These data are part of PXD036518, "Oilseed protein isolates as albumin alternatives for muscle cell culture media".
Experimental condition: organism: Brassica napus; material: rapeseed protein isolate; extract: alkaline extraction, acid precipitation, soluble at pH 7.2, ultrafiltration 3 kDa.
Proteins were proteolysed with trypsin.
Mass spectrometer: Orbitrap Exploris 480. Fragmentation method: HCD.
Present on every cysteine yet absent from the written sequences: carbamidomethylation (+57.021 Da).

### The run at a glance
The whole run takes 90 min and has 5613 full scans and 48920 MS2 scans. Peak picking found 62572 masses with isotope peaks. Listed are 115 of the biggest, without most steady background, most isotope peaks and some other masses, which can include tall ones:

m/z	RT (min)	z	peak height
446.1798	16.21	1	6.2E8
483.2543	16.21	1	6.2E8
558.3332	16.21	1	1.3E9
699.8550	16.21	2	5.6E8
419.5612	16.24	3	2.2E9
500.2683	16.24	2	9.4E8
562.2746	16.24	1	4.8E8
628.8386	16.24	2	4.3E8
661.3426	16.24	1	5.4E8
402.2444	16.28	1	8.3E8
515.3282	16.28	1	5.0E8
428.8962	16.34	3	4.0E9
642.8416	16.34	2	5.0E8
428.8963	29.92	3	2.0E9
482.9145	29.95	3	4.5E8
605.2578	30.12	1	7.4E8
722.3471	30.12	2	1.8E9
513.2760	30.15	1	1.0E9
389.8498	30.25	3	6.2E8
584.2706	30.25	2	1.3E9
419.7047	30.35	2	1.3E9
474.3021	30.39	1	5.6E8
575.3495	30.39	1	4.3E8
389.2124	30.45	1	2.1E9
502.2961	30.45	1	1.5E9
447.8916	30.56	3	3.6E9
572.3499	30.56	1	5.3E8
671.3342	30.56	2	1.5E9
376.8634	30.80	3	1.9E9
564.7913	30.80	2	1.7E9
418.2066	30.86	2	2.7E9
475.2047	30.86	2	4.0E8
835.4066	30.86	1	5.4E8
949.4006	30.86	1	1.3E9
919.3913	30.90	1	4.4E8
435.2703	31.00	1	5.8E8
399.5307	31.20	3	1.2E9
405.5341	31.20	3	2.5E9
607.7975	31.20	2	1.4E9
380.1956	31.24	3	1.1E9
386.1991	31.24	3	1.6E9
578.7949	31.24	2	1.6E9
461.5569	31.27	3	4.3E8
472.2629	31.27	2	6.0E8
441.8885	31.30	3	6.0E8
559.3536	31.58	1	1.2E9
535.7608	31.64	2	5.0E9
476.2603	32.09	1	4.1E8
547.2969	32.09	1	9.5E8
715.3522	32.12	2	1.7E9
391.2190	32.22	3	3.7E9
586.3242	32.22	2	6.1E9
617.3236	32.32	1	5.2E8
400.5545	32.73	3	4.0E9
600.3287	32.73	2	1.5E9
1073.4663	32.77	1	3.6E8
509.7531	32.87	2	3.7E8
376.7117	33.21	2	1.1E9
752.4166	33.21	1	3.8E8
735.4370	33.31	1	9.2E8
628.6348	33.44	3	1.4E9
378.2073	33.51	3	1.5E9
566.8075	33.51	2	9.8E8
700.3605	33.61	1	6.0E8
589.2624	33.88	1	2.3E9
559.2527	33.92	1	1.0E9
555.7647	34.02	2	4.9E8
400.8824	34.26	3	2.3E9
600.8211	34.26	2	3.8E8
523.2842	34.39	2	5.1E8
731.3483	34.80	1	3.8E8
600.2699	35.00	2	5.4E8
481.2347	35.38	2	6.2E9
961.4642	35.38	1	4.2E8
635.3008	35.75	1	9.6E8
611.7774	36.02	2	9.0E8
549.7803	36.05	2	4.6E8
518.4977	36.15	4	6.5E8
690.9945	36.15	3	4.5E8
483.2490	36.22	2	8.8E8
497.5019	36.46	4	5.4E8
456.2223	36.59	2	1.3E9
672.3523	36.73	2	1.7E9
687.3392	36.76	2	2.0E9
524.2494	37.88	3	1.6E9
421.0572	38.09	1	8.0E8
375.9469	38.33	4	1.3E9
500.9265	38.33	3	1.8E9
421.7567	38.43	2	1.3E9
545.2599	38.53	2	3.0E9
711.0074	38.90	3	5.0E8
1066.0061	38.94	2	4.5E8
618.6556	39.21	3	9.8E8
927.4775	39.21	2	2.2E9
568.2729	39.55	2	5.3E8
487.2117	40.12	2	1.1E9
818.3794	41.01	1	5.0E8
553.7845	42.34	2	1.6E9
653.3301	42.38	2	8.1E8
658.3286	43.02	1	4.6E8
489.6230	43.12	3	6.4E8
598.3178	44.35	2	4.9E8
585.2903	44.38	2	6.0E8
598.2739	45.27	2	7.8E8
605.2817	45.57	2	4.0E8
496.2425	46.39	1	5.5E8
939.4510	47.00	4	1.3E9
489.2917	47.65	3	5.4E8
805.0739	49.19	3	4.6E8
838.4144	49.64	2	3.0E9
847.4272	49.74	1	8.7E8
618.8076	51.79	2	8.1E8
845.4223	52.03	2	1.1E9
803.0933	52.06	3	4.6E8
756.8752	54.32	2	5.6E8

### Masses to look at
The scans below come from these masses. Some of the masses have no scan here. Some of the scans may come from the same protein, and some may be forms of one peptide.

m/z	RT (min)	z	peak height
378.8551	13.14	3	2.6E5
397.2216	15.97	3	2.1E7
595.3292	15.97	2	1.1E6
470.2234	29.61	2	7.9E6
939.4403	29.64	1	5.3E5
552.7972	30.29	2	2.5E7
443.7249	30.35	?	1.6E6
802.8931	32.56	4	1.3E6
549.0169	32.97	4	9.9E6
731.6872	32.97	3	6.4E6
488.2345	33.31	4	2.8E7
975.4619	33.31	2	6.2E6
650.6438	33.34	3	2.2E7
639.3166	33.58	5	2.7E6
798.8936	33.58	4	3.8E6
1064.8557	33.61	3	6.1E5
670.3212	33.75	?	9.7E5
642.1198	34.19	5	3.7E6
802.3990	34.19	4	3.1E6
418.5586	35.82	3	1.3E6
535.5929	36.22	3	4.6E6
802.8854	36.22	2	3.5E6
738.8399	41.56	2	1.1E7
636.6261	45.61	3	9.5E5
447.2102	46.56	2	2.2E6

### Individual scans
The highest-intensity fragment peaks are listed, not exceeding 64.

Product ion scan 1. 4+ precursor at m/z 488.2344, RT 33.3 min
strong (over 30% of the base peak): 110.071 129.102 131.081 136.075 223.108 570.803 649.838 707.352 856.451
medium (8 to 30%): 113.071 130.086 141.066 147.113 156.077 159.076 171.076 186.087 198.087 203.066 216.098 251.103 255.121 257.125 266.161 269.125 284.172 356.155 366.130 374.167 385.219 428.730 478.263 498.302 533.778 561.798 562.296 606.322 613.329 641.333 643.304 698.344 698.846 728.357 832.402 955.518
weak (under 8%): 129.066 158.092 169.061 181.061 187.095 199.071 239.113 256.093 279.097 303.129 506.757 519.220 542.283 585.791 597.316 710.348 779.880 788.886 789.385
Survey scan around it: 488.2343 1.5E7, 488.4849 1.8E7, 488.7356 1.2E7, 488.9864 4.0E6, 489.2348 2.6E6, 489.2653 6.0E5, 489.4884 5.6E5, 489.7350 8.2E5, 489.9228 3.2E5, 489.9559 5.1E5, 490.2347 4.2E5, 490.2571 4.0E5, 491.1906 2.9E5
Peak assignments: 147.113 is y_1 +K, 284.172 is y_2 +H, 385.219 is y_3 +T, 498.302 is y_4 +L, 613.329 is y_5 +D, 728.357 is y_6 +D, 856.451 is y_7 +K, 428.730 is y_7²⁺, 955.518 is y_8 +V, 478.263 is y_8²⁺, 570.803 is y_10²⁺ +GQ, 606.322 is y_11²⁺ +A, 649.838 is y_12²⁺ +S, 707.352 is y_13²⁺ +D, 788.886 is y_14²⁺ +Y, 832.402 is y_15²⁺ +S, 159.076 is b_2 +AS, 374.167 is b_4 +QS, 129.102 is y_1-H2O, 130.086 is y_1-NH3, 266.161 is y_2-H2O, 710.348 is y_6-H2O, 533.778 is y_9-NH3²⁺, 561.798 is y_10-H2O²⁺, 597.316 is y_11-H2O²⁺, 698.344 is y_13-H2O²⁺, 779.880 is y_14-H2O²⁺, 141.066 is b_2-H2O, 269.125 is b_3-H2O, 356.155 is b_4-H2O, 519.220 is b_5-H2O, 131.081 is a_2, 129.066 is AG internal, 158.092 is GQ-CO internal, 186.087 is GQ internal, 198.087 is SQ-H2O internal, 203.066 is DS internal, 216.098 is SQ internal, 223.108 is SY-CO internal, 239.113 is TH internal, 251.103 is SY internal, 257.125 is AGQ internal, 279.097 is YD internal, 303.129 is SQS internal, 366.130 is SYD internal, 110.071 is imm(H), 136.075 is imm(Y), 562.296 is y_10-H2O²⁺ isotope, 698.846 is y_13-H2O²⁺ isotope, 789.385 is y_14²⁺ isotope
First choice: ASQSYDSAGQVKDDLTHK
Chance of being right: 0.99
From: hypothetical protein (DARMORV10_C05P48830.1, A0A816LR41)

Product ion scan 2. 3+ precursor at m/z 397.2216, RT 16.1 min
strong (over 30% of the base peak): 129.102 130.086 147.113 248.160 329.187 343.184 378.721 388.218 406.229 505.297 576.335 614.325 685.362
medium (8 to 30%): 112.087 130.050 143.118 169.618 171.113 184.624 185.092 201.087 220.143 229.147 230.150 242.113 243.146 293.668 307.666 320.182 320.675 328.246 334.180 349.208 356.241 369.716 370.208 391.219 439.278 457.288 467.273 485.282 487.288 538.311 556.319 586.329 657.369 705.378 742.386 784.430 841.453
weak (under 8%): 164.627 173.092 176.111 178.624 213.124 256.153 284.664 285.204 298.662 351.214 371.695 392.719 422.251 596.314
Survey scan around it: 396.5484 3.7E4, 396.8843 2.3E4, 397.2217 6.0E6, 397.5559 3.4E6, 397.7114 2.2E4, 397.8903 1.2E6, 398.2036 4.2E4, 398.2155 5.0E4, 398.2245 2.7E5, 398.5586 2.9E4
Peak assignments: 147.113 is y_1 +K, 248.160 is y_2 +T, 349.208 is y_3 +T, 406.229 is y_4 +G, 505.297 is y_5 +V, 576.335 is y_6 +A, 705.378 is y_7 +E, 285.204 is b_2 +RK, 356.241 is b_3 +A, 178.624 is b_3²⁺, 485.282 is b_4 +E, 243.146 is b_4²⁺, 614.325 is b_5 +E, 307.666 is b_5²⁺, 685.362 is b_6 +A, 343.184 is b_6²⁺, 784.430 is b_7 +V, 392.719 is b_7²⁺, 841.453 is b_8 +G, 129.102 is y_1-H2O, 130.086 is y_1-NH3, 230.150 is y_2-H2O, 388.218 is y_4-H2O, 487.288 is y_5-H2O, 169.618 is b_3-H2O²⁺, 467.273 is b_4-H2O, 596.314 is b_5-H2O, 298.662 is b_5-H2O²⁺, 334.180 is b_6-H2O²⁺, 328.246 is a_3, 457.288 is a_4, 586.329 is a_5, 657.369 is a_6, 391.219 is prec-H2O³⁺, 143.118 is AV-CO internal, 171.113 is AV internal, 173.092 is AE-CO internal, 201.087 is AE internal, 112.087 is imm(R-NH3)
First choice: RKAEEAVGTTK
Chance of being right: 0.99
From: hypothetical protein (DARMORV10_C05P48830.1, A0A816LR41)

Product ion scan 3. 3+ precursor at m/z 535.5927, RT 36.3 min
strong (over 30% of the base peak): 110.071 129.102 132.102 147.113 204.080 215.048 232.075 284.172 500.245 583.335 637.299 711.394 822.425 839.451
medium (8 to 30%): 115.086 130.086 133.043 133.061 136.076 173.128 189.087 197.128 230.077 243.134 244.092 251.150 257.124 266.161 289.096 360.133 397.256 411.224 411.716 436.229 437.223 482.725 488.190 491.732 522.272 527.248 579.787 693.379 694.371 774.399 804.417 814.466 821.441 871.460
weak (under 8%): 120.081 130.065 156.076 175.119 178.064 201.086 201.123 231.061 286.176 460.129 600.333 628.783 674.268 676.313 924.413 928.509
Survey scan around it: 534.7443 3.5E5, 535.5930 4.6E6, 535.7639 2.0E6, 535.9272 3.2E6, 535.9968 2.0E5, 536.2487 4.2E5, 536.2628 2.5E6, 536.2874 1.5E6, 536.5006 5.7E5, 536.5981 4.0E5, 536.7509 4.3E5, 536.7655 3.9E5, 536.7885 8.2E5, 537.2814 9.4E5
Peak assignments: 132.102 is y_1 +L, 600.333 is b_5, 814.466 is b_7 +TL, 928.509 is b_8 +N, 522.272 is b_9²⁺ +D, 579.787 is b_10²⁺ +D, 637.299 is b_11²⁺ +D, 243.134 is y_2-H2O, 628.783 is b_11-NH3²⁺
First choice: KVKEDTLNDDDAEL
Chance of being right: 0.99
From: a variant or close relative of hypothetical protein (DARMORV10_C05P48830.1, A0A816LR41)
Likely interfering peptide: ACQQWLHK (2+), giving 147.113 is y_1, 232.075 is b_2, 284.172 is y_2, 360.133 is b_3, 397.256 is y_3, 488.190 is b_4, 583.335 is y_4, 674.268 is b_5, 711.394 is y_5, 839.451 is y_6, 924.413 is b_7

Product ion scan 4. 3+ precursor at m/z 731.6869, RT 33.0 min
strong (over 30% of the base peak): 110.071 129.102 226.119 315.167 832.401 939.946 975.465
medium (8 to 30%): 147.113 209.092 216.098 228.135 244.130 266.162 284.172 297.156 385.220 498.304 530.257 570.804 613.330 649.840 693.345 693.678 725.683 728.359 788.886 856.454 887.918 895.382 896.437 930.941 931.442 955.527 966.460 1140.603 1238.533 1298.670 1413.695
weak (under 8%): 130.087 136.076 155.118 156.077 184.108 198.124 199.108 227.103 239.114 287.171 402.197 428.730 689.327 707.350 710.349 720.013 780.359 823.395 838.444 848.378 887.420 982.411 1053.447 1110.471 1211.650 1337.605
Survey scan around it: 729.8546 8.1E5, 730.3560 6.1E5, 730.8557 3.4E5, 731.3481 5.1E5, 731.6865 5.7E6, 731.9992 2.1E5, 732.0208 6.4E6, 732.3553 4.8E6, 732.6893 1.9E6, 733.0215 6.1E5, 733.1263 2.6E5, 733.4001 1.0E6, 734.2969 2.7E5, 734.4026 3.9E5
Against scan 1, this peptide measures about 243.13 Da heavier. Recurring here: that scan's y_7, y_7²⁺, y_8, y_10²⁺, y_12²⁺, y_13²⁺, y_14²⁺ and y_15²⁺. Moved by the same mass: scan 1's b_2 to 402.197 (b_4 here).
Peak assignments: 147.113 is y_1 +K, 284.172 is y_2 +H, 385.220 is y_3 +T, 498.304 is y_4 +L, 613.330 is y_5 +D, 728.359 is y_6 +D, 856.454 is y_7 +K, 428.730 is y_7²⁺, 955.527 is y_8 +V, 1140.603 is y_10 +GQ, 570.804 is y_10²⁺, 1211.650 is y_11 +A, 1298.670 is y_12 +S, 649.840 is y_12²⁺, 1413.695 is y_13 +D, 707.350 is y_13²⁺, 788.886 is y_14²⁺ +Y, 832.401 is y_15²⁺ +S, 896.437 is y_16²⁺ +Q, 939.946 is y_17²⁺ +S, 975.465 is y_18²⁺ +A, 693.345 is y_19³⁺ +K, 244.130 is b_2 +DK, 315.167 is b_3 +A, 402.197 is b_4 +S, 530.257 is b_5 +Q, 780.359 is b_7 +SY, 895.382 is b_8 +D, 982.411 is b_9 +S, 1053.447 is b_10 +A, 1110.471 is b_11 +G, 1238.533 is b_12 +Q, 1337.605 is b_13 +V, 848.378 is b_16²⁺ +KDD, 129.102 is y_1-H2O, 130.087 is y_1-NH3, 266.162 is y_2-H2O, 184.108 is y_3-H2O²⁺, 710.349 is y_6-H2O, 838.444 is y_7-H2O, 823.395 is y_15-H2O²⁺, 887.420 is y_16-H2O²⁺, 887.918 is y_16-NH3²⁺, 930.941 is y_17-H2O²⁺, 931.442 is y_17-NH3²⁺, 966.460 is y_18-H2O²⁺, 226.119 is b_2-H2O, 227.103 is b_2-NH3, 297.156 is b_3-H2O, 287.171 is a_3, 725.683 is prec-H2O³⁺, 216.098 is SQ internal, 228.135 is QV internal, 239.114 is TH internal, 110.071 is imm(H), 136.076 is imm(Y), 693.678 is y_19³⁺ isotope
First choice: DKASQSYDSAGQVKDDLTHK
Chance of being right: 0.99
From: hypothetical protein (DARMORV10_C05P48830.1, A0A816LR41)

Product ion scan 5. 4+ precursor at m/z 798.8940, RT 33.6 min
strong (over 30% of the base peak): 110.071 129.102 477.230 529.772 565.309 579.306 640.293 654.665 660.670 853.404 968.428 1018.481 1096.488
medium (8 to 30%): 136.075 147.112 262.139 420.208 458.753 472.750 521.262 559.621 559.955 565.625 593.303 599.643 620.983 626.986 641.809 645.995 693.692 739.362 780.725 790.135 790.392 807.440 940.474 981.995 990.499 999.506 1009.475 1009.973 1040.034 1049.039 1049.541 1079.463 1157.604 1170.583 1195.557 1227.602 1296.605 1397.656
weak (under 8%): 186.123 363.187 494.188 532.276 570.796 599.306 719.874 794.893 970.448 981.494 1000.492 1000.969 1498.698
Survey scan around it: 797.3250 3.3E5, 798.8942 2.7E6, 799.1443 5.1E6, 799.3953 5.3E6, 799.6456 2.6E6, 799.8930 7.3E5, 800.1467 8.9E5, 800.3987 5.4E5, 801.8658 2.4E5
Peak assignments: 147.112 is y_1 +K, 262.139 is y_2 +D, 363.187 is y_3 +T, 420.208 is y_4 +G, 477.230 is y_5 +G, 640.293 is y_6 +Y, 739.362 is y_7 +V, 853.404 is y_8 +N, 968.428 is y_9 +D, 1096.488 is y_10 +Q, 1195.557 is y_11 +V, 1296.605 is y_12 +T, 1397.656 is y_13 +T, 1498.698 is y_14 +T, 1018.481 is y_19²⁺, 807.440 is b_7, 472.750 is b_8²⁺ +H, 529.772 is b_9²⁺ +N, 1157.604 is b_10 +V, 579.306 is b_10²⁺, 565.625 is b_15³⁺, 599.306 is b_16³⁺ +T, 999.506 is b_18²⁺ +TT, 1049.039 is b_19²⁺ +V, 1170.583 is b_21²⁺ +QD, 780.725 is b_21³⁺, 1227.602 is b_22²⁺ +N, 129.102 is y_1-H2O, 1079.463 is y_10-NH3, 1009.475 is y_19-H2O²⁺, 1009.973 is y_19-NH3²⁺, 521.262 is b_9-NH3²⁺, 570.796 is b_10-NH3²⁺, 719.874 is b_13-H2O²⁺, 940.474 is b_17-NH3²⁺, 990.499 is b_18-H2O²⁺, 1040.034 is b_19-H2O²⁺, 110.071 is imm(H), 136.075 is imm(Y), 599.643 is b_16³⁺ isotope, 1049.541 is b_19²⁺ isotope
First choice: IGLKHEEHNVPTTHTTTTVQDNVYGGTDK
Chance of being right: 0.99
From: a variant or close relative of hypothetical protein (DARMORV10_C05P48830.1, A0A816LR41)

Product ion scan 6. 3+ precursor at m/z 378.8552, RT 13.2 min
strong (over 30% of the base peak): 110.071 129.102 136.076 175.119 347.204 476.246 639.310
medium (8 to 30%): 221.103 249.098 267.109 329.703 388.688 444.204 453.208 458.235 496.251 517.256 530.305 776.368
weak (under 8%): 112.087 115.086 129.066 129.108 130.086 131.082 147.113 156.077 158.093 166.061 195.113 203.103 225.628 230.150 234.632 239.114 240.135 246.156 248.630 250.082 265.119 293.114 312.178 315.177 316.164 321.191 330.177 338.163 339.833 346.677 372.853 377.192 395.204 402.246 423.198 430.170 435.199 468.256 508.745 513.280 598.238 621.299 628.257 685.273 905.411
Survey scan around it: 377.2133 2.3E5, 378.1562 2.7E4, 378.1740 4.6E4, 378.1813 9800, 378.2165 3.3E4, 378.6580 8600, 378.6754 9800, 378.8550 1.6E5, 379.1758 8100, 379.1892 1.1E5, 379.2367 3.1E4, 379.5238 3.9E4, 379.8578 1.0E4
Peak assignments: 175.119 is y_1 +R, 246.156 is y_2 +A, 347.204 is y_3 +T, 476.246 is y_4 +E, 639.310 is y_5 +Y, 776.368 is y_6 +H, 388.688 is y_6²⁺, 905.411 is y_7 +E, 453.208 is y_7²⁺, 517.256 is y_8²⁺ +K, 230.150 is b_2 +TK, 496.251 is b_4 +EH, 248.630 is b_4²⁺, 158.093 is y_1-NH3, 330.177 is y_3-NH3, 458.235 is y_4-H2O, 621.299 is y_5-H2O, 444.204 is y_7-H2O²⁺, 508.745 is y_8-NH3²⁺, 468.256 is a_4, 372.853 is prec-H2O³⁺, 239.114 is EH-CO internal, 249.098 is EH-H2O internal, 265.119 is YE-CO internal, 267.109 is EH internal, 293.114 is YE internal, 377.192 is KEH-H2O internal, 395.204 is KEH internal, 430.170 is EHY internal, 110.071 is imm(H), 112.087 is imm(R-NH3), 136.076 is imm(Y)
First choice: TKEHYETAR
Chance of being right: 0.99
From: a variant or close relative of hypothetical protein (DARMORV10_C05P48830.1, A0A816LR41)

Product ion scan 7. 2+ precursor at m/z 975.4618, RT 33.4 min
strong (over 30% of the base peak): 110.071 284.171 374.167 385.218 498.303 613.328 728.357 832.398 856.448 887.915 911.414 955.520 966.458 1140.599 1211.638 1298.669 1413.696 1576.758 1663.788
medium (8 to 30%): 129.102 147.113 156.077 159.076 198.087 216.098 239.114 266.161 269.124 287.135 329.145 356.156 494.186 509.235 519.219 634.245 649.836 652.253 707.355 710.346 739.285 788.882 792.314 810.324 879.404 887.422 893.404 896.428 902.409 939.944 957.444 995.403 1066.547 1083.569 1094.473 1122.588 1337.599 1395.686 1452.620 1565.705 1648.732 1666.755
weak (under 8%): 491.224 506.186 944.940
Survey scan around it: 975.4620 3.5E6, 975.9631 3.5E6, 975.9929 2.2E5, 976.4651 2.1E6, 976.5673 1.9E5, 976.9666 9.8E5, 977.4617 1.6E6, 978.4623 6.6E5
Same neutral mass as scan 1, in a different charge state and at about the same time. The peaks in common include scan 1's y_5, y_6, y_7, y_8, y_12²⁺, y_13²⁺, y_14²⁺ and y_15²⁺.
Peak assignments: 147.113 is y_1 +K, 284.171 is y_2 +H, 385.218 is y_3 +T, 498.303 is y_4 +L, 613.328 is y_5 +D, 728.357 is y_6 +D, 856.448 is y_7 +K, 955.520 is y_8 +V, 1083.569 is y_9 +Q, 1140.599 is y_10 +G, 1211.638 is y_11 +A, 1298.669 is y_12 +S, 649.836 is y_12²⁺, 1413.696 is y_13 +D, 707.355 is y_13²⁺, 1576.758 is y_14 +Y, 788.882 is y_14²⁺, 1663.788 is y_15 +S, 832.398 is y_15²⁺, 896.428 is y_16²⁺ +Q, 939.944 is y_17²⁺ +S, 159.076 is b_2 +AS, 287.135 is b_3 +Q, 374.167 is b_4 +S, 652.253 is b_6 +YD, 739.285 is b_7 +S, 810.324 is b_8 +A, 995.403 is b_10 +GQ, 1094.473 is b_11 +V, 1337.599 is b_13 +KD, 1452.620 is b_14 +D, 1565.705 is b_15 +L, 1666.755 is b_16 +T, 902.409 is b_17²⁺ +H, 129.102 is y_1-H2O, 266.161 is y_2-H2O, 710.346 is y_6-H2O, 1066.547 is y_9-NH3, 1122.588 is y_10-H2O, 1395.686 is y_13-H2O, 887.422 is y_16-H2O²⁺, 887.915 is y_16-NH3²⁺, 269.124 is b_3-H2O, 356.156 is b_4-H2O, 519.219 is b_5-H2O, 634.245 is b_6-H2O, 792.314 is b_8-H2O, 1648.732 is b_16-H2O, 893.404 is b_17-H2O²⁺, 966.458 is prec-H2O²⁺, 198.087 is SQ-H2O internal, 216.098 is SQ internal, 239.114 is TH internal, 494.186 is QSYD internal, 110.071 is imm(H)
First choice: ASQSYDSAGQVKDDLTHK
Chance of being right: 0.99
From: hypothetical protein (DARMORV10_C05P48830.1, A0A816LR41)

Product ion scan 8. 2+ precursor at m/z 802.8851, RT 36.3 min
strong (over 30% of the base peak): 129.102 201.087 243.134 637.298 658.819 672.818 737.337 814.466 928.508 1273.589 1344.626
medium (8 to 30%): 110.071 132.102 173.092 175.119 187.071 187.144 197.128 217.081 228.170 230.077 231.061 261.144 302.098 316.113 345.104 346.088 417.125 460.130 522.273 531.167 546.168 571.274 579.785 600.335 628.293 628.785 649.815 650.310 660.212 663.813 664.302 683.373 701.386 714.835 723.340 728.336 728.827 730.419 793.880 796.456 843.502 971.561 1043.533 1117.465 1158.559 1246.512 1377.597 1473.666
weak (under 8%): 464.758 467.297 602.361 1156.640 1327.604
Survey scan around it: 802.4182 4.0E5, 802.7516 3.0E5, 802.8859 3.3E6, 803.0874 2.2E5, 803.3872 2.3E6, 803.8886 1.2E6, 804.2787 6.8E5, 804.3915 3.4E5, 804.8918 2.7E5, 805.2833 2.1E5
Same neutral mass as scan 3, at another charge and at about the same time. Recurring here: that scan's b_5, b_7, b_8, b_9²⁺, b_10²⁺, b_11²⁺ and y_1.
Peak assignments: 132.102 is y_1 +L, 261.144 is y_2 +E, 1377.597 is y_12, 228.170 is b_2 +KV, 600.335 is b_5 +KED, 701.386 is b_6 +T, 814.466 is b_7 +L, 928.508 is b_8 +N, 464.758 is b_8²⁺, 1043.533 is b_9 +D, 522.273 is b_9²⁺, 1158.559 is b_10 +D, 579.785 is b_10²⁺, 1273.589 is b_11 +D, 637.298 is b_11²⁺, 1344.626 is b_12 +A, 672.818 is b_12²⁺, 1473.666 is b_13 +E, 737.337 is b_13²⁺, 243.134 is y_2-H2O, 467.297 is b_4-H2O, 683.373 is b_6-H2O, 796.456 is b_7-H2O, 571.274 is b_10-NH3²⁺, 628.293 is b_11-H2O²⁺, 628.785 is b_11-NH3²⁺, 1327.604 is b_12-NH3, 663.813 is b_12-H2O²⁺, 664.302 is b_12-NH3²⁺, 728.336 is b_13-H2O²⁺, 728.827 is b_13-NH3²⁺, 793.880 is prec-H2O²⁺, 173.092 is AE-CO internal, 187.071 is DA internal, 201.087 is AE internal, 217.081 is DT internal, 230.077 is ND internal, 231.061 is DD internal, 302.098 is DDA internal, 316.113 is DAE internal, 345.104 is NDD internal, 346.088 is DDD internal, 417.125 is DDDA internal, 460.130 is NDDD internal
First choice: KVKEDTLNDDDAEL
Chance of being right: 0.99
From: a variant or close relative of hypothetical protein (DARMORV10_C05P48830.1, A0A816LR41)

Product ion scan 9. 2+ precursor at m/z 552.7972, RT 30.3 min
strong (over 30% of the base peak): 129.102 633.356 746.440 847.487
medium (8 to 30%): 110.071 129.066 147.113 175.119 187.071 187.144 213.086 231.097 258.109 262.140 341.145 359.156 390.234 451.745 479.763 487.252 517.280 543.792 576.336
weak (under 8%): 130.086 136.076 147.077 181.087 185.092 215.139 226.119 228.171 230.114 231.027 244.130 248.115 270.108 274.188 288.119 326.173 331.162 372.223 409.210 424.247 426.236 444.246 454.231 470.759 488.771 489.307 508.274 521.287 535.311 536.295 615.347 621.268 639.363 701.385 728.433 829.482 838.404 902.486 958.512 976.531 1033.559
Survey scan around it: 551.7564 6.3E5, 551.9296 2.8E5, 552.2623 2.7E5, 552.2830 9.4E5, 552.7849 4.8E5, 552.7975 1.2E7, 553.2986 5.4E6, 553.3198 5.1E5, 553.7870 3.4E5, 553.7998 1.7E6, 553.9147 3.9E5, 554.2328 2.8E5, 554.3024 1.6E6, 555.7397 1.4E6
Peak assignments: 147.113 is y_1 +K, 262.140 is y_2 +D, 390.234 is y_3 +K, 489.307 is y_4 +V, 576.336 is y_5 +S, 633.356 is y_6 +G, 746.440 is y_7 +I, 847.487 is y_8 +T, 424.247 is y_8²⁺, 976.531 is y_9 +E, 488.771 is y_9²⁺, 1033.559 is y_10 +G, 517.280 is y_10²⁺, 129.066 is b_2 +AG, 258.109 is b_3 +E, 359.156 is b_4 +T, 129.102 is y_1-H2O, 130.086 is y_1-NH3, 244.130 is y_2-H2O, 372.223 is y_3-H2O, 615.347 is y_6-H2O, 728.433 is y_7-H2O, 829.482 is y_8-H2O, 958.512 is y_9-H2O, 479.763 is y_9-H2O²⁺, 508.274 is y_10-H2O²⁺, 341.145 is b_4-H2O, 454.231 is b_5-H2O, 230.114 is a_3, 331.162 is a_4, 543.792 is prec-H2O²⁺, 187.071 is GE internal, 187.144 is TI-CO internal, 213.086 is ET-H2O internal, 215.139 is TI internal, 228.171 is VK internal, 231.097 is ET internal, 270.108 is GET-H2O internal, 288.119 is GET internal
First choice: AGETIGSVKDK
Chance of being right: 0.99
From: hypothetical protein (DARMORV10_C05P48830.1, A0A816LR41)

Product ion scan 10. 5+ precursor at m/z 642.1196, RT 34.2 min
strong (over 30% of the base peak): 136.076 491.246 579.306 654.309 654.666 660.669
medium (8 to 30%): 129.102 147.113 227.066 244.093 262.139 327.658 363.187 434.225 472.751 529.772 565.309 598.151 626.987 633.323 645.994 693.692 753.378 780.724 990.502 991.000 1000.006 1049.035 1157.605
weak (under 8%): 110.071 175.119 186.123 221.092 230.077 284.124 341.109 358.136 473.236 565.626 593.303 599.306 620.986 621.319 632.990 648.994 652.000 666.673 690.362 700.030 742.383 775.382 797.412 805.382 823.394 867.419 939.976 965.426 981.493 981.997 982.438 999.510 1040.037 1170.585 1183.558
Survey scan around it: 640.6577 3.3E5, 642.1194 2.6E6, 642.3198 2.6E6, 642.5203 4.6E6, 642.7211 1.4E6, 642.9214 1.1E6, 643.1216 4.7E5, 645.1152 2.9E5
Peak assignments: 147.113 is y_1 +K, 262.139 is y_2 +D, 363.187 is y_3 +T, 434.225 is y_4 +A, 491.246 is y_5 +G, 654.309 is y_6 +Y, 327.658 is y_6²⁺, 753.378 is y_7 +V, 867.419 is y_8 +N, 982.438 is y_9 +D, 472.751 is b_8²⁺, 529.772 is b_9²⁺ +N, 1157.605 is b_10 +V, 579.306 is b_10²⁺, 797.412 is b_14²⁺, 565.626 is b_15³⁺ +T, 599.306 is b_16³⁺ +T, 632.990 is b_17³⁺ +T, 999.510 is b_18²⁺ +T, 666.673 is b_18³⁺, 1049.035 is b_19²⁺ +V, 742.383 is b_20³⁺ +Q, 1170.585 is b_21²⁺ +D, 780.724 is b_21³⁺, 129.102 is y_1-H2O, 473.236 is y_5-H2O, 965.426 is y_9-NH3, 939.976 is b_17-H2O²⁺, 990.502 is b_18-H2O²⁺, 991.000 is b_18-NH3²⁺, 1040.037 is b_19-H2O²⁺, 221.092 is YG internal, 230.077 is DN internal, 244.093 is QD internal, 358.136 is QDN internal, 110.071 is imm(H), 136.076 is imm(Y), 633.323 is b_17³⁺ isotope, 1000.006 is b_18²⁺ isotope
First choice: IGLKHEEHNVPTTHTTTTVQDNVYGATDK
Chance of being right: 0.99
From: hypothetical protein (DARMORV10_C05P48830.1, A0A816LR41)

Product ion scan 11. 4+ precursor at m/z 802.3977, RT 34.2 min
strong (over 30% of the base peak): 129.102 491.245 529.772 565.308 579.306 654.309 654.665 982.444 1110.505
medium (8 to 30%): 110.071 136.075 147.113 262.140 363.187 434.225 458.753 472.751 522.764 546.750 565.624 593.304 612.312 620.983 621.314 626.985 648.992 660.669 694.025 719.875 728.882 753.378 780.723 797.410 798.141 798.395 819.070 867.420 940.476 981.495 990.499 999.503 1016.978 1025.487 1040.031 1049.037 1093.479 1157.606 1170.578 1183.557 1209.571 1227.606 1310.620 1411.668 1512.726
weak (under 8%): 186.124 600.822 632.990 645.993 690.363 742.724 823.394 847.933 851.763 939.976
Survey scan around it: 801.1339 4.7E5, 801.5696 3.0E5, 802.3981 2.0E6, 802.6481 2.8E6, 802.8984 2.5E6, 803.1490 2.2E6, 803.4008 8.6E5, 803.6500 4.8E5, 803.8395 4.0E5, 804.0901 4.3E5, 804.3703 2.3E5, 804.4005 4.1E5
Same neutral mass as scan 10, in a different charge state and at about the same time. Recurring here: that scan's y_2, y_3, y_4, y_5, y_6, y_7, y_8 and y_9.
Peak assignments: 147.113 is y_1 +K, 262.140 is y_2 +D, 363.187 is y_3 +T, 434.225 is y_4 +A, 491.245 is y_5 +G, 654.309 is y_6 +Y, 753.378 is y_7 +V, 867.420 is y_8 +N, 982.444 is y_9 +D, 1110.505 is y_10 +Q, 1209.571 is y_11 +V, 1310.620 is y_12 +T, 1411.668 is y_13 +T, 1512.726 is y_14 +T, 1025.487 is y_19²⁺, 472.751 is b_8²⁺, 529.772 is b_9²⁺ +N, 1157.606 is b_10 +V, 579.306 is b_10²⁺, 728.882 is b_13²⁺ +PTT, 797.410 is b_14²⁺ +H, 847.933 is b_15²⁺ +T, 565.624 is b_15³⁺, 632.990 is b_17³⁺ +TT, 999.503 is b_18²⁺ +T, 1049.037 is b_19²⁺ +V, 1170.578 is b_21²⁺ +QD, 780.723 is b_21³⁺, 1227.606 is b_22²⁺ +N, 851.763 is b_23³⁺ +V, 129.102 is y_1-H2O, 1093.479 is y_10-NH3, 546.750 is y_10-H2O²⁺, 1016.978 is y_19-NH3²⁺, 719.875 is b_13-H2O²⁺, 939.976 is b_17-H2O²⁺, 940.476 is b_17-NH3²⁺, 990.499 is b_18-H2O²⁺, 1040.031 is b_19-H2O²⁺, 798.141 is prec-NH3⁴⁺, 110.071 is imm(H), 136.075 is imm(Y), 798.395 is prec-NH3⁴⁺ isotope
First choice: IGLKHEEHNVPTTHTTTTVQDNVYGATDK
Chance of being right: 0.99
From: hypothetical protein (DARMORV10_C05P48830.1, A0A816LR41)

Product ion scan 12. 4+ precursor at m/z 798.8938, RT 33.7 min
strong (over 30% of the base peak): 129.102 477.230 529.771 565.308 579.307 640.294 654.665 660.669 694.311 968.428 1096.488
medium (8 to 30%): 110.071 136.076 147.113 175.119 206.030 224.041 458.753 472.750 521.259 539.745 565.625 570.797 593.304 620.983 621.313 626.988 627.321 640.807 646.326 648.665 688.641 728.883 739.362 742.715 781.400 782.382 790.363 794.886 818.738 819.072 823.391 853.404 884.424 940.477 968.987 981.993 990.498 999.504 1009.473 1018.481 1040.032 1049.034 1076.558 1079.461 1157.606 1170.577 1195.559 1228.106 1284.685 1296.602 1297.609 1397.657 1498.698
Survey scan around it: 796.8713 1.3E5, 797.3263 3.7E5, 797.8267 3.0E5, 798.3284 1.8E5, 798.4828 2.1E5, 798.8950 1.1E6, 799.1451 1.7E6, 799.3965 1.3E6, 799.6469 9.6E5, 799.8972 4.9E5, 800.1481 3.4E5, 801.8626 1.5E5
Same precursor as scan 5 and at about the same time. The peaks in common include that scan's y_8, y_9, y_10, y_11, y_12, y_13, y_14 and y_19²⁺.
Peak assignments: 147.113 is y_1 +K, 477.230 is y_5, 640.294 is y_6 +Y, 739.362 is y_7 +V, 853.404 is y_8 +N, 968.428 is y_9 +D, 1096.488 is y_10 +Q, 1195.559 is y_11 +V, 1296.602 is y_12 +T, 1397.657 is y_13 +T, 1498.698 is y_14 +T, 1018.481 is y_19²⁺, 472.750 is b_8²⁺, 529.771 is b_9²⁺ +N, 1157.606 is b_10 +V, 579.307 is b_10²⁺, 728.883 is b_13²⁺ +PTT, 565.625 is b_15³⁺ +HT, 999.504 is b_18²⁺ +TTT, 1049.034 is b_19²⁺ +V, 1170.577 is b_21²⁺ +QD, 818.738 is b_22³⁺ +N, 129.102 is y_1-H2O, 1079.461 is y_10-NH3, 539.745 is y_10-H2O²⁺, 1009.473 is y_19-H2O²⁺, 521.259 is b_9-NH3²⁺, 570.797 is b_10-NH3²⁺, 990.498 is b_18-H2O²⁺, 1040.032 is b_19-H2O²⁺, 110.071 is imm(H), 136.076 is imm(Y), 819.072 is b_22³⁺ isotope, 1297.609 is y_12 isotope
First choice: IGLKHEEHNVPTTHTTTTVQDNVYGGTDK
Chance of being right: 0.99
From: a variant or close relative of hypothetical protein (DARMORV10_C05P48830.1, A0A816LR41)

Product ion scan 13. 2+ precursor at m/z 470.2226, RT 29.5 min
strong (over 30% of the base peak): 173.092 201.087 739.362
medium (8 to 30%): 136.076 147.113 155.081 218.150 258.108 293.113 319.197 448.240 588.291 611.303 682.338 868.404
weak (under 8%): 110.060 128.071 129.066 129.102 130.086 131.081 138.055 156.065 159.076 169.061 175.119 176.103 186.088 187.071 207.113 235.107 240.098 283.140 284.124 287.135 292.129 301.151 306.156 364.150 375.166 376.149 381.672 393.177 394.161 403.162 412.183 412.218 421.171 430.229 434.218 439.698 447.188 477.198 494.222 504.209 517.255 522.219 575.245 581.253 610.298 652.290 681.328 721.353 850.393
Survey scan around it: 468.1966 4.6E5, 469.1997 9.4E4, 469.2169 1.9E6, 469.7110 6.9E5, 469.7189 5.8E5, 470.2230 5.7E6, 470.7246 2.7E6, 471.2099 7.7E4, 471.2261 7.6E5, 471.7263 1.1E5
Peak assignments: 147.113 is y_1 +K, 218.150 is y_2 +A, 319.197 is y_3 +T, 448.240 is y_4 +E, 611.303 is y_5 +Y, 306.156 is y_5²⁺, 682.338 is y_6 +A, 739.362 is y_7 +G, 868.404 is y_8 +E, 201.087 is b_2 +AE, 258.108 is b_3 +G, 129.102 is y_1-H2O, 130.086 is y_1-NH3, 430.229 is y_4-H2O, 721.353 is y_7-H2O, 850.393 is y_8-H2O, 240.098 is b_3-H2O, 173.092 is a_2, 129.066 is GA internal, 159.076 is EG-CO internal, 169.061 is EG-H2O internal, 187.071 is EG internal, 207.113 is AY-CO internal, 235.107 is AY internal, 292.129 is GAY internal, 293.113 is YE internal, 364.150 is AYE internal, 376.149 is YET-H2O internal, 394.161 is YET internal, 421.171 is EGAY internal, 136.076 is imm(Y)
First choice: AEGAYETAK
Chance of being right: 0.99
From: hypothetical protein (DARMORV10_C05P48830.1, A0A816LR41)

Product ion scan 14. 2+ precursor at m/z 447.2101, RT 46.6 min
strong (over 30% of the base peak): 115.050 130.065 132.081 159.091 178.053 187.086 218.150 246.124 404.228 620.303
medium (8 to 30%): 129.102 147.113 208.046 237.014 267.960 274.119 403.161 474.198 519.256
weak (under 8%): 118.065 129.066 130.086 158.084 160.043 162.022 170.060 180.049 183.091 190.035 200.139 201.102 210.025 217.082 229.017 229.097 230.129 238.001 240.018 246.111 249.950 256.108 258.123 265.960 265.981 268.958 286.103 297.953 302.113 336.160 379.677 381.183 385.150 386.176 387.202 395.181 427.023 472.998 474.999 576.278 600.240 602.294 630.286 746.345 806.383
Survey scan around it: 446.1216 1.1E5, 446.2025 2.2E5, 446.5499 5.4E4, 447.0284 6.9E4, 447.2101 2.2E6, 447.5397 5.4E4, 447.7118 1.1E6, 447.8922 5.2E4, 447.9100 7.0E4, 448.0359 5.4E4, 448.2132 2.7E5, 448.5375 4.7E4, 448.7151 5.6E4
Peak assignments: 147.113 is y_1 +K, 218.150 is y_2 +A, 404.228 is y_3 +W, 519.256 is y_4 +D, 620.303 is y_5 +T, 806.383 is y_6 +W, 274.119 is b_2 +SW, 129.102 is y_1-H2O, 130.086 is y_1-NH3, 200.139 is y_2-H2O, 387.202 is y_3-NH3, 602.294 is y_5-H2O, 395.181 is y_6-NH3²⁺, 256.108 is b_2-H2O, 246.124 is a_2, 217.082 is TD internal, 230.129 is WA-CO internal, 258.123 is WA internal, 302.113 is DW internal, 385.150 is WTD-H2O internal, 403.161 is WTD internal, 474.198 is TDWA internal, 159.091 is imm(W)
First choice: SWTDWAK
Chance of being right: 0.99
From: hypothetical protein (DARMORV10_C05P48830.1, A0A816LR41)

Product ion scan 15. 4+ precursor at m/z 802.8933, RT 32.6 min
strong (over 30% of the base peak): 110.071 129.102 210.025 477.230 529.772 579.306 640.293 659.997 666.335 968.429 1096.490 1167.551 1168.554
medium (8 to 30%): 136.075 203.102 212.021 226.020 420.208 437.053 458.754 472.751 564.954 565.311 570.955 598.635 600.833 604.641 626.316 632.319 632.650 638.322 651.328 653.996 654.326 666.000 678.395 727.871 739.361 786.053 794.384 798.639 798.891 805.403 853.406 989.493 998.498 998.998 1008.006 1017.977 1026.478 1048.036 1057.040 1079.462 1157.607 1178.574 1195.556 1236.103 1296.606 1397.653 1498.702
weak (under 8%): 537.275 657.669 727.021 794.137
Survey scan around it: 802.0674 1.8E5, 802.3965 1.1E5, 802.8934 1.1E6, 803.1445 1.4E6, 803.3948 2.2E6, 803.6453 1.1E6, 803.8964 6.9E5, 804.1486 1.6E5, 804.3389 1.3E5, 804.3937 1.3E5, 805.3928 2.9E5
Peak assignments: 420.208 is y_4, 477.230 is y_5 +G, 640.293 is y_6 +Y, 739.361 is y_7 +V, 853.406 is y_8 +N, 968.429 is y_9 +D, 1096.490 is y_10 +Q, 1195.556 is y_11 +V, 1296.606 is y_12 +T, 1397.653 is y_13 +T, 1498.702 is y_14 +T, 1026.478 is y_19²⁺, 678.395 is b_6, 472.751 is b_8²⁺ +EH, 529.772 is b_9²⁺ +N, 1157.607 is b_10 +V, 579.306 is b_10²⁺, 805.403 is b_14²⁺, 537.275 is b_14³⁺, 570.955 is b_15³⁺ +T, 604.641 is b_16³⁺ +T, 638.322 is b_17³⁺ +T, 1057.040 is b_19²⁺ +TV, 1178.574 is b_21²⁺ +QD, 786.053 is b_21³⁺, 129.102 is y_1-H2O, 1079.462 is y_10-NH3, 727.871 is b_13-H2O²⁺, 998.498 is b_18-H2O²⁺, 998.998 is b_18-NH3²⁺, 1048.036 is b_19-H2O²⁺, 798.639 is prec-NH3⁴⁺, 203.102 is TT internal, 110.071 is imm(H), 136.075 is imm(Y), 798.891 is prec-NH3⁴⁺ isotope
First choice: IGLKHEEHNVP[Oxidation]TTHTTTTVQDNVYGGTDK
Chance of being right: 0.40
Next best: IGLKHEEHNVPTTH[Oxidation]TTTTVQDNVYGGTDK 0.30
Localization is not certain.
From: a variant or close relative of hypothetical protein (DARMORV10_C05P48830.1, A0A816LR41), if the peptide is right

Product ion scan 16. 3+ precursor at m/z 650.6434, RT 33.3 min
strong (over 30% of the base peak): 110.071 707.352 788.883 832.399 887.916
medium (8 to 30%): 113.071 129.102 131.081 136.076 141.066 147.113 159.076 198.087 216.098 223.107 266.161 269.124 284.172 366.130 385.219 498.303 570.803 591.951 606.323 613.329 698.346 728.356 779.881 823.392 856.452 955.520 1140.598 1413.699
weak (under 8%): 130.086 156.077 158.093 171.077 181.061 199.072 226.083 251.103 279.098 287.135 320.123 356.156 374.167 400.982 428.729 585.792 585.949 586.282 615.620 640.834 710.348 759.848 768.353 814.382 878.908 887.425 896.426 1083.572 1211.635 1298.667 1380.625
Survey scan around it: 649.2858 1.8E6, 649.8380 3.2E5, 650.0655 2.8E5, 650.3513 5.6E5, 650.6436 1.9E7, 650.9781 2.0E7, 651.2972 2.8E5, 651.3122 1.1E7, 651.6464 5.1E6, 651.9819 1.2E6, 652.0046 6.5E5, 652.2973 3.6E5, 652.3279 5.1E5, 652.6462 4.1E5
The same neutral mass as scan 1, in a different charge state and at about the same time. The peaks in common include that scan's y_7, y_7²⁺, y_8, y_10²⁺, y_11²⁺, y_13²⁺, y_14²⁺ and y_15²⁺.
Peak assignments: 147.113 is y_1 +K, 284.172 is y_2 +H, 385.219 is y_3 +T, 498.303 is y_4 +L, 613.329 is y_5 +D, 728.356 is y_6 +D, 856.452 is y_7 +K, 428.729 is y_7²⁺, 955.520 is y_8 +V, 1083.572 is y_9 +Q, 1140.598 is y_10 +G, 570.803 is y_10²⁺, 1211.635 is y_11 +A, 606.323 is y_11²⁺, 1298.667 is y_12 +S, 1413.699 is y_13 +D, 707.352 is y_13²⁺, 788.883 is y_14²⁺ +Y, 832.399 is y_15²⁺ +S, 896.426 is y_16²⁺ +Q, 159.076 is b_2 +AS, 287.135 is b_3 +Q, 374.167 is b_4 +S, 129.102 is y_1-H2O, 130.086 is y_1-NH3, 266.161 is y_2-H2O, 710.348 is y_6-H2O, 640.834 is y_12-H2O²⁺, 698.346 is y_13-H2O²⁺, 779.881 is y_14-H2O²⁺, 823.392 is y_15-H2O²⁺, 887.425 is y_16-H2O²⁺, 887.916 is y_16-NH3²⁺, 141.066 is b_2-H2O, 269.124 is b_3-H2O, 356.156 is b_4-H2O, 131.081 is a_2, 198.087 is SQ-H2O internal, 216.098 is SQ internal, 223.107 is SY-CO internal, 251.103 is SY internal, 279.098 is YD internal, 366.130 is SYD internal, 110.071 is imm(H), 136.076 is imm(Y)
First choice: ASQSYDSAGQVKDDLTHK
Chance of being right: 0.99
From: hypothetical protein (DARMORV10_C05P48830.1, A0A816LR41)

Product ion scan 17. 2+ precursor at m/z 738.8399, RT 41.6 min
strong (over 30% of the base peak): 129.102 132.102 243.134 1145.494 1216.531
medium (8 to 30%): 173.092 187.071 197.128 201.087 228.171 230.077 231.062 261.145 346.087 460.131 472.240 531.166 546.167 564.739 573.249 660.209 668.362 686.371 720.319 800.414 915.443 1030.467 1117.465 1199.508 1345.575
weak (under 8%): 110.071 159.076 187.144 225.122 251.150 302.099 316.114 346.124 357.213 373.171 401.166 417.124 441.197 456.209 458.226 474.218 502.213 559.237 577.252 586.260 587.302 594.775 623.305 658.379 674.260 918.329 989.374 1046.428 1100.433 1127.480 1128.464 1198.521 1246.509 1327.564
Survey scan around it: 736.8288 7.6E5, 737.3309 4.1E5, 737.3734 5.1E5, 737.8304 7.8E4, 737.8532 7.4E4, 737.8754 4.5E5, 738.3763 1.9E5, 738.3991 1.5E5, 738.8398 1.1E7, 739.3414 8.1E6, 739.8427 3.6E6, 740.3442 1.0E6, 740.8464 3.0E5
Relative to scan 8, this peptide measures about 128.09 Da lighter. The peaks in common include that scan's y_1 and y_2. Shifted by that mass, divided by the ion's charge: scan 8's b_5 to 472.240 (b_4 here), b_7 to 686.371 (b_6 here), b_8 to 800.414 (b_7 here), b_9 to 915.443 (b_8 here), b_9²⁺ to 458.226 (b_8²⁺ here).
Peak assignments: 132.102 is y_1 +L, 261.145 is y_2 +E, 228.171 is b_2 +VK, 357.213 is b_3 +E, 472.240 is b_4 +D, 686.371 is b_6 +TL, 800.414 is b_7 +N, 915.443 is b_8 +D, 458.226 is b_8²⁺, 1030.467 is b_9 +D, 1145.494 is b_10 +D, 573.249 is b_10²⁺, 1216.531 is b_11 +A, 1345.575 is b_12 +E, 243.134 is y_2-H2O, 668.362 is b_6-H2O, 1127.480 is b_10-H2O, 1128.464 is b_10-NH3, 564.739 is b_10-NH3²⁺, 1198.521 is b_11-H2O, 1199.508 is b_11-NH3, 1327.564 is b_12-H2O, 658.379 is a_6, 159.076 is DA-CO internal, 173.092 is AE-CO internal, 187.071 is DA internal, 201.087 is AE internal, 230.077 is ND internal, 231.062 is DD internal, 302.099 is DDA internal, 316.114 is DAE internal, 346.087 is DDD internal, 346.124 is EDT internal, 373.171 is KED internal, 417.124 is DDDA internal, 460.131 is NDDD internal, 474.218 is KEDT internal
First choice: VKEDTLNDDDAEL
Chance of being right: 0.95
From: a variant or close relative of hypothetical protein (DARMORV10_C05P48830.1, A0A816LR41)

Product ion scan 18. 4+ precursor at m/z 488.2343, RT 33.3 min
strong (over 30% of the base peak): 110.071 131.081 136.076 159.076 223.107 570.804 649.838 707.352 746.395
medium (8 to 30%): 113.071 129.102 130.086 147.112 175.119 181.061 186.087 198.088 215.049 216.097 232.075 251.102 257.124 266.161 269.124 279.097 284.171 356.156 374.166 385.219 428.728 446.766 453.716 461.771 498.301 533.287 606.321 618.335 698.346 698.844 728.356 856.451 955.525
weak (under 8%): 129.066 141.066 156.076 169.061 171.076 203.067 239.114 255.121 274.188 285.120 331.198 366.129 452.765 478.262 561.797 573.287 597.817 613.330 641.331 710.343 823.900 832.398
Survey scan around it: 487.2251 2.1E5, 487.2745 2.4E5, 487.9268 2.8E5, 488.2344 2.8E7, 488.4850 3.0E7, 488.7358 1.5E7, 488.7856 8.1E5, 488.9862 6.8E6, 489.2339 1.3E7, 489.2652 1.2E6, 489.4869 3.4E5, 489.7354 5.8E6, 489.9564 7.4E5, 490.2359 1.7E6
Same neutral mass as scan 16, at another charge and at about the same time. The peaks in common include scan 16's y_6, y_7, y_7²⁺, y_8, y_10²⁺, y_11²⁺, y_13²⁺ and y_15²⁺.
Peak assignments: 147.112 is y_1 +K, 284.171 is y_2 +H, 385.219 is y_3 +T, 498.301 is y_4 +L, 613.330 is y_5 +D, 728.356 is y_6 +D, 856.451 is y_7 +K, 428.728 is y_7²⁺, 955.525 is y_8 +V, 478.262 is y_8²⁺, 570.804 is y_10²⁺ +GQ, 606.321 is y_11²⁺ +A, 649.838 is y_12²⁺ +S, 707.352 is y_13²⁺ +D, 832.398 is y_15²⁺ +SY, 159.076 is b_2 +AS, 374.166 is b_4 +QS, 129.102 is y_1-H2O, 130.086 is y_1-NH3, 266.161 is y_2-H2O, 710.343 is y_6-H2O, 533.287 is y_9-H2O²⁺, 561.797 is y_10-H2O²⁺, 698.346 is y_13-H2O²⁺, 698.844 is y_13-NH3²⁺, 141.066 is b_2-H2O, 269.124 is b_3-H2O, 356.156 is b_4-H2O, 131.081 is a_2, 129.066 is AG internal, 186.087 is GQ internal, 198.088 is SQ-H2O internal, 203.067 is DS internal, 216.097 is SQ internal, 223.107 is SY-CO internal, 239.114 is TH internal, 251.102 is SY internal, 257.124 is AGQ internal, 279.097 is YD internal, 366.129 is SYD internal, 110.071 is imm(H), 136.076 is imm(Y)
First choice: ASQSYDSAGQVKDDLTHK
Chance of being right: 0.99
From: hypothetical protein (DARMORV10_C05P48830.1, A0A816LR41)

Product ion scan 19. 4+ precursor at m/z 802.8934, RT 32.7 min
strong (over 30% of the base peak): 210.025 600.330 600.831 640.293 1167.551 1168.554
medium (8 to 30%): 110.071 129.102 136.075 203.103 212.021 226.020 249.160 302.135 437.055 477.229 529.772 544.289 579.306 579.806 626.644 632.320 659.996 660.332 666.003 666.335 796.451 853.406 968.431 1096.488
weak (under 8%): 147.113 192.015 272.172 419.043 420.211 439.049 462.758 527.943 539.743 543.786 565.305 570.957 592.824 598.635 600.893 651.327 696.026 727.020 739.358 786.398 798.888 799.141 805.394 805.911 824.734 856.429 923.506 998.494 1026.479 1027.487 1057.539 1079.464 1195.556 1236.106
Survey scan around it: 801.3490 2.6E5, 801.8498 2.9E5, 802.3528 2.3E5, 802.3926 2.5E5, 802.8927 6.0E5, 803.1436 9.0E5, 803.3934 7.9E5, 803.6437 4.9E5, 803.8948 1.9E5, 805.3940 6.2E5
Peak assignments: 147.113 is y_1 +K, 420.211 is y_4 +GTD, 477.229 is y_5 +G, 640.293 is y_6 +Y, 739.358 is y_7 +V, 853.406 is y_8 +N, 968.431 is y_9 +D, 1096.488 is y_10 +Q, 1195.556 is y_11 +V, 1026.479 is y_19²⁺, 529.772 is b_9²⁺, 579.306 is b_10²⁺ +V, 570.957 is b_15³⁺, 129.102 is y_1-H2O, 1079.464 is y_10-NH3, 539.743 is y_10-H2O²⁺, 998.494 is b_18-H2O²⁺, 110.071 is imm(H), 136.075 is imm(Y), 579.806 is b_10²⁺ isotope
First choice: IGLKHEEHNVP[Oxidation]TTHTTTTVQDNVYGGTDK
Chance of being right: 0.20
Next best: IGLKHEEHNVPTTH[Oxidation]TTTTVQDNVYGGTDK 0.15
Localization is not certain.
From: a variant or close relative of hypothetical protein (DARMORV10_C05P48830.1, A0A816LR41), if the peptide is right

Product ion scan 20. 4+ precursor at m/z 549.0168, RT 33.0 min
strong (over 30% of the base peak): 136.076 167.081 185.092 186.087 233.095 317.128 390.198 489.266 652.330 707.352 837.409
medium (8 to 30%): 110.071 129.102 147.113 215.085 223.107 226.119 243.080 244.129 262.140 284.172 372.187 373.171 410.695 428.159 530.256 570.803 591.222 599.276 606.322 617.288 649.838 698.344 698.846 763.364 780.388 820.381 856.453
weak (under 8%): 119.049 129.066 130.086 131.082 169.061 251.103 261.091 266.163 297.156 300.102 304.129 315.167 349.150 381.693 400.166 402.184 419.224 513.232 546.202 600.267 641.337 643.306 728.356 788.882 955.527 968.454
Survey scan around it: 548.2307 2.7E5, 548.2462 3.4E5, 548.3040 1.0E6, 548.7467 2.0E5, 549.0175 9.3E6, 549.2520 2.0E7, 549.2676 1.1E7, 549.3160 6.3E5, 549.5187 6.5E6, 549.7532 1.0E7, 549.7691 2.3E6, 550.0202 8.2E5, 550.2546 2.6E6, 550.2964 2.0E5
Same neutral mass as scan 4, at another charge and at about the same time. Recurring here: that scan's y_2, y_6, y_7, y_8, y_10²⁺, y_12²⁺, y_13²⁺ and y_14²⁺.
Peak assignments: 147.113 is y_1 +K, 284.172 is y_2 +H, 728.356 is y_6, 856.453 is y_7 +K, 955.527 is y_8 +V, 570.803 is y_10²⁺ +GQ, 606.322 is y_11²⁺ +A, 649.838 is y_12²⁺ +S, 707.352 is y_13²⁺ +D, 788.882 is y_14²⁺ +Y, 244.129 is b_2 +DK, 315.167 is b_3 +A, 530.256 is b_5 +SQ, 617.288 is b_6 +S, 129.102 is y_1-H2O, 130.086 is y_1-NH3, 266.163 is y_2-H2O, 698.344 is y_13-H2O²⁺, 226.119 is b_2-H2O, 297.156 is b_3-H2O, 513.232 is b_5-NH3, 599.276 is b_6-H2O, 600.267 is b_6-NH3, 110.071 is imm(H), 136.076 is imm(Y), 698.846 is y_13-H2O²⁺ isotope
First choice: DKASQSYDSAGQVKDDLTHK
Chance of being right: 0.99
From: hypothetical protein (DARMORV10_C05P48830.1, A0A816LR41)
Likely interfering peptide: EMGQYVQDK (2+), giving 261.091 is b_2, 262.140 is y_2, 390.198 is y_3, 489.266 is y_4, 652.330 is y_5, 780.388 is y_6, 837.409 is y_7, 968.454 is y_8

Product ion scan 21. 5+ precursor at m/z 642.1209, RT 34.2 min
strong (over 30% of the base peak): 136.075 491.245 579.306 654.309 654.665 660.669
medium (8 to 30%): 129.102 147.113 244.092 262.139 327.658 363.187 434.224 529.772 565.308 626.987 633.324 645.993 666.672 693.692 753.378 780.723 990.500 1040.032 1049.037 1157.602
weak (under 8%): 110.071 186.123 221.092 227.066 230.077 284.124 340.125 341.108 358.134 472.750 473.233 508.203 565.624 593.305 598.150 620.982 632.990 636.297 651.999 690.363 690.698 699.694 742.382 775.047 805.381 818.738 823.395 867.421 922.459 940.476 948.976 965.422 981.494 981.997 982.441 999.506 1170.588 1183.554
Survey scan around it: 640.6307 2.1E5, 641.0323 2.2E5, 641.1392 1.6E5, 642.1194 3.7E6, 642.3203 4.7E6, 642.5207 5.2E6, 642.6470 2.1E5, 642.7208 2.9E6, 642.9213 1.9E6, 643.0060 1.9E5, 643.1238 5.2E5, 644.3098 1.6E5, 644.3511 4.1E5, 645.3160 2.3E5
Same neutral mass as scan 11, at another charge and at about the same time. The peaks in common include scan 11's y_2, y_3, y_4, y_5, y_6, y_7, y_8 and y_9.
Peak assignments: 147.113 is y_1 +K, 262.139 is y_2 +D, 363.187 is y_3 +T, 434.224 is y_4 +A, 491.245 is y_5 +G, 654.309 is y_6 +Y, 327.658 is y_6²⁺, 753.378 is y_7 +V, 867.421 is y_8 +N, 982.441 is y_9 +D, 472.750 is b_8²⁺, 529.772 is b_9²⁺ +N, 1157.602 is b_10 +V, 579.306 is b_10²⁺, 565.624 is b_15³⁺, 948.976 is b_17²⁺ +TT, 632.990 is b_17³⁺, 999.506 is b_18²⁺ +T, 666.672 is b_18³⁺, 1049.037 is b_19²⁺ +V, 699.694 is b_19³⁺, 742.382 is b_20³⁺ +Q, 1170.588 is b_21²⁺ +D, 780.723 is b_21³⁺, 818.738 is b_22³⁺ +N, 129.102 is y_1-H2O, 473.233 is y_5-H2O, 636.297 is y_6-H2O, 965.422 is y_9-NH3, 990.500 is b_18-H2O²⁺, 1040.032 is b_19-H2O²⁺, 221.092 is YG internal, 230.077 is DN internal, 244.092 is QD internal, 358.134 is QDN internal, 110.071 is imm(H), 136.075 is imm(Y), 633.324 is b_17³⁺ isotope
First choice: IGLKHEEHNVPTTHTTTTVQDNVYGATDK
Chance of being right: 0.99
From: hypothetical protein (DARMORV10_C05P48830.1, A0A816LR41)

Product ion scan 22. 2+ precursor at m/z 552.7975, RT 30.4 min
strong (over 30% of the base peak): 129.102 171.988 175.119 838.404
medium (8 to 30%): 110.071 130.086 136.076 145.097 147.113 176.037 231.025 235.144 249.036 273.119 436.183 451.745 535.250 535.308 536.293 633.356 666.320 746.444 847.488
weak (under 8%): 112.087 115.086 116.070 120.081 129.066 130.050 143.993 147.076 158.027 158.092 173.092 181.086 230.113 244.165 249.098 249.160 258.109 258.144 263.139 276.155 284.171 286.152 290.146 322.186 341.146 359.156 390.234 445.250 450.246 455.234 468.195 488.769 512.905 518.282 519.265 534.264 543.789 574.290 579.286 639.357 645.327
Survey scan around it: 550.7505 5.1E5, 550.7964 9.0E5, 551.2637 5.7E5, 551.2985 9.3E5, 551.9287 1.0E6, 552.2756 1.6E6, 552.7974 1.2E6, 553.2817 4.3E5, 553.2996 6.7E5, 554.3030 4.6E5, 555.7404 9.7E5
Same precursor as scan 9 and at about the same time. Shared peaks include that scan's b_3, b_4, y_1, y_3, y_6, y_7, y_8 and y_9²⁺.
Peak assignments: 147.113 is y_1 +K, 390.234 is y_3 +KD, 633.356 is y_6 +GSV, 746.444 is y_7 +I, 847.488 is y_8 +T, 488.769 is y_9²⁺ +E, 129.066 is b_2 +AG, 258.109 is b_3 +E, 359.156 is b_4 +T, 129.102 is y_1-H2O, 130.086 is y_1-NH3, 341.146 is b_4-H2O, 230.113 is a_3, 543.789 is prec-H2O²⁺
First choice: AGETIGSVKDK
Chance of being right: 0.99
From: hypothetical protein (DARMORV10_C05P48830.1, A0A816LR41)

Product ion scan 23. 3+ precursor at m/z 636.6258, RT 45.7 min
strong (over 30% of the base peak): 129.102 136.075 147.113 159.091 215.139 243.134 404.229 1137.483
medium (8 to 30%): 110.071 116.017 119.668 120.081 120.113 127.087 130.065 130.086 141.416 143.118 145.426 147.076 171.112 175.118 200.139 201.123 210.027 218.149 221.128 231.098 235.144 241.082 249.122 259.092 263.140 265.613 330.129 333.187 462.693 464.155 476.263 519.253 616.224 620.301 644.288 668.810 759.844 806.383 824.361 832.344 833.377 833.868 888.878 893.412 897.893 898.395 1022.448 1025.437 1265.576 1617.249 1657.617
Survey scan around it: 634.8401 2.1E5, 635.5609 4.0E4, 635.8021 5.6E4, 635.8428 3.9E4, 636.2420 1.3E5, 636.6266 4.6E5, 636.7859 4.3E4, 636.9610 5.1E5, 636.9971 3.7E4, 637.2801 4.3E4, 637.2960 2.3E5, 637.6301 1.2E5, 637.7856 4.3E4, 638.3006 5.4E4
Against scan 14, the neutral mass is about 1014.45 Da heavier. The peaks in common include that scan's y_1, y_2, y_3, y_4, y_5 and y_6.
Peak assignments: 147.113 is y_1 +K, 218.149 is y_2 +A, 404.229 is y_3 +W, 519.253 is y_4 +D, 620.301 is y_5 +T, 806.383 is y_6 +W, 893.412 is y_7 +S, 1022.448 is y_8 +E, 1137.483 is y_9 +D, 1265.576 is y_10 +K, 668.810 is y_11²⁺ +A, 833.377 is y_14²⁺ +EEA, 897.893 is y_15²⁺ +E, 243.134 is b_2 +IE, 129.102 is y_1-H2O, 130.086 is y_1-NH3, 200.139 is y_2-H2O, 201.123 is y_2-NH3, 759.844 is y_13-H2O²⁺, 824.361 is y_14-H2O²⁺, 888.878 is y_15-H2O²⁺, 215.139 is a_2, 231.098 is EE-CO internal, 241.082 is EE-H2O internal, 259.092 is EE internal, 330.129 is EEA internal, 159.091 is imm(W), 898.395 is y_15²⁺ isotope
First choice: IEEEAAKDESWTDWAK
Chance of being right: 0.99
From: hypothetical protein (DARMORV10_C05P48830.1, A0A816LR41)

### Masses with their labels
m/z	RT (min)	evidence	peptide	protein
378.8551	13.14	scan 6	TKEHYETAR	a variant or close relative of hypothetical protein (A0A816LR41)
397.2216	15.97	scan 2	RKAEEAVGTTK	hypothetical protein (A0A816LR41)
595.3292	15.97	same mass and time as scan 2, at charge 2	RKAEEAVGTTK	hypothetical protein (A0A816LR41)
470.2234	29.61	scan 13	AEGAYETAK	hypothetical protein (A0A816LR41)
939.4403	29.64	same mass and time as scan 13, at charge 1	AEGAYETAK	hypothetical protein (A0A816LR41)
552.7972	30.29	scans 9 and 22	AGETIGSVKDK	hypothetical protein (A0A816LR41)
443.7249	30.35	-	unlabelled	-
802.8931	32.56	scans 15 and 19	IGLKHEEHNVP[Oxidation]TTHTTTTVQDNVYGGTDK (only a guess)	a variant or close relative of hypothetical protein (A0A816LR41), if the peptide is right
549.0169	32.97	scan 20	DKASQSYDSAGQVKDDLTHK	hypothetical protein (A0A816LR41)
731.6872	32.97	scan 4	DKASQSYDSAGQVKDDLTHK	hypothetical protein (A0A816LR41)
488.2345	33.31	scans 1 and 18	ASQSYDSAGQVKDDLTHK	hypothetical protein (A0A816LR41)
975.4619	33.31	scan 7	ASQSYDSAGQVKDDLTHK	hypothetical protein (A0A816LR41)
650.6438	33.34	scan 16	ASQSYDSAGQVKDDLTHK	hypothetical protein (A0A816LR41)
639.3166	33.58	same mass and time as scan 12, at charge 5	IGLKHEEHNVPTTHTTTTVQDNVYGGTDK	a variant or close relative of hypothetical protein (A0A816LR41)
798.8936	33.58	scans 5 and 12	IGLKHEEHNVPTTHTTTTVQDNVYGGTDK	a variant or close relative of hypothetical protein (A0A816LR41)
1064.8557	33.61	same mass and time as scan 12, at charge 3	IGLKHEEHNVPTTHTTTTVQDNVYGGTDK	a variant or close relative of hypothetical protein (A0A816LR41)
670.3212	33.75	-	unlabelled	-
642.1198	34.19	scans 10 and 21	IGLKHEEHNVPTTHTTTTVQDNVYGATDK	hypothetical protein (A0A816LR41)
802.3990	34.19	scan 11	IGLKHEEHNVPTTHTTTTVQDNVYGATDK	hypothetical protein (A0A816LR41)
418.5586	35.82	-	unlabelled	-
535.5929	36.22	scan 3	KVKEDTLNDDDAEL	a variant or close relative of hypothetical protein (A0A816LR41)
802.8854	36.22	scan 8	KVKEDTLNDDDAEL	a variant or close relative of hypothetical protein (A0A816LR41)
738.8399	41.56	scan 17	VKEDTLNDDDAEL	a variant or close relative of hypothetical protein (A0A816LR41)
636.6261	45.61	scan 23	IEEEAAKDESWTDWAK	hypothetical protein (A0A816LR41)
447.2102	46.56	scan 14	SWTDWAK	hypothetical protein (A0A816LR41)

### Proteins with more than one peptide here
- Scans 1, 2, 3, 4, 5, 6, 7, 8, 9, 10, 11, 12, 13, 14, 16, 17, 18, 20, 21, 22 and 23: 12 peptides of hypothetical protein (DARMORV10_C05P48830.1, A0A816LR41) or of its close relatives. Scans 15 and 19 may belong here too.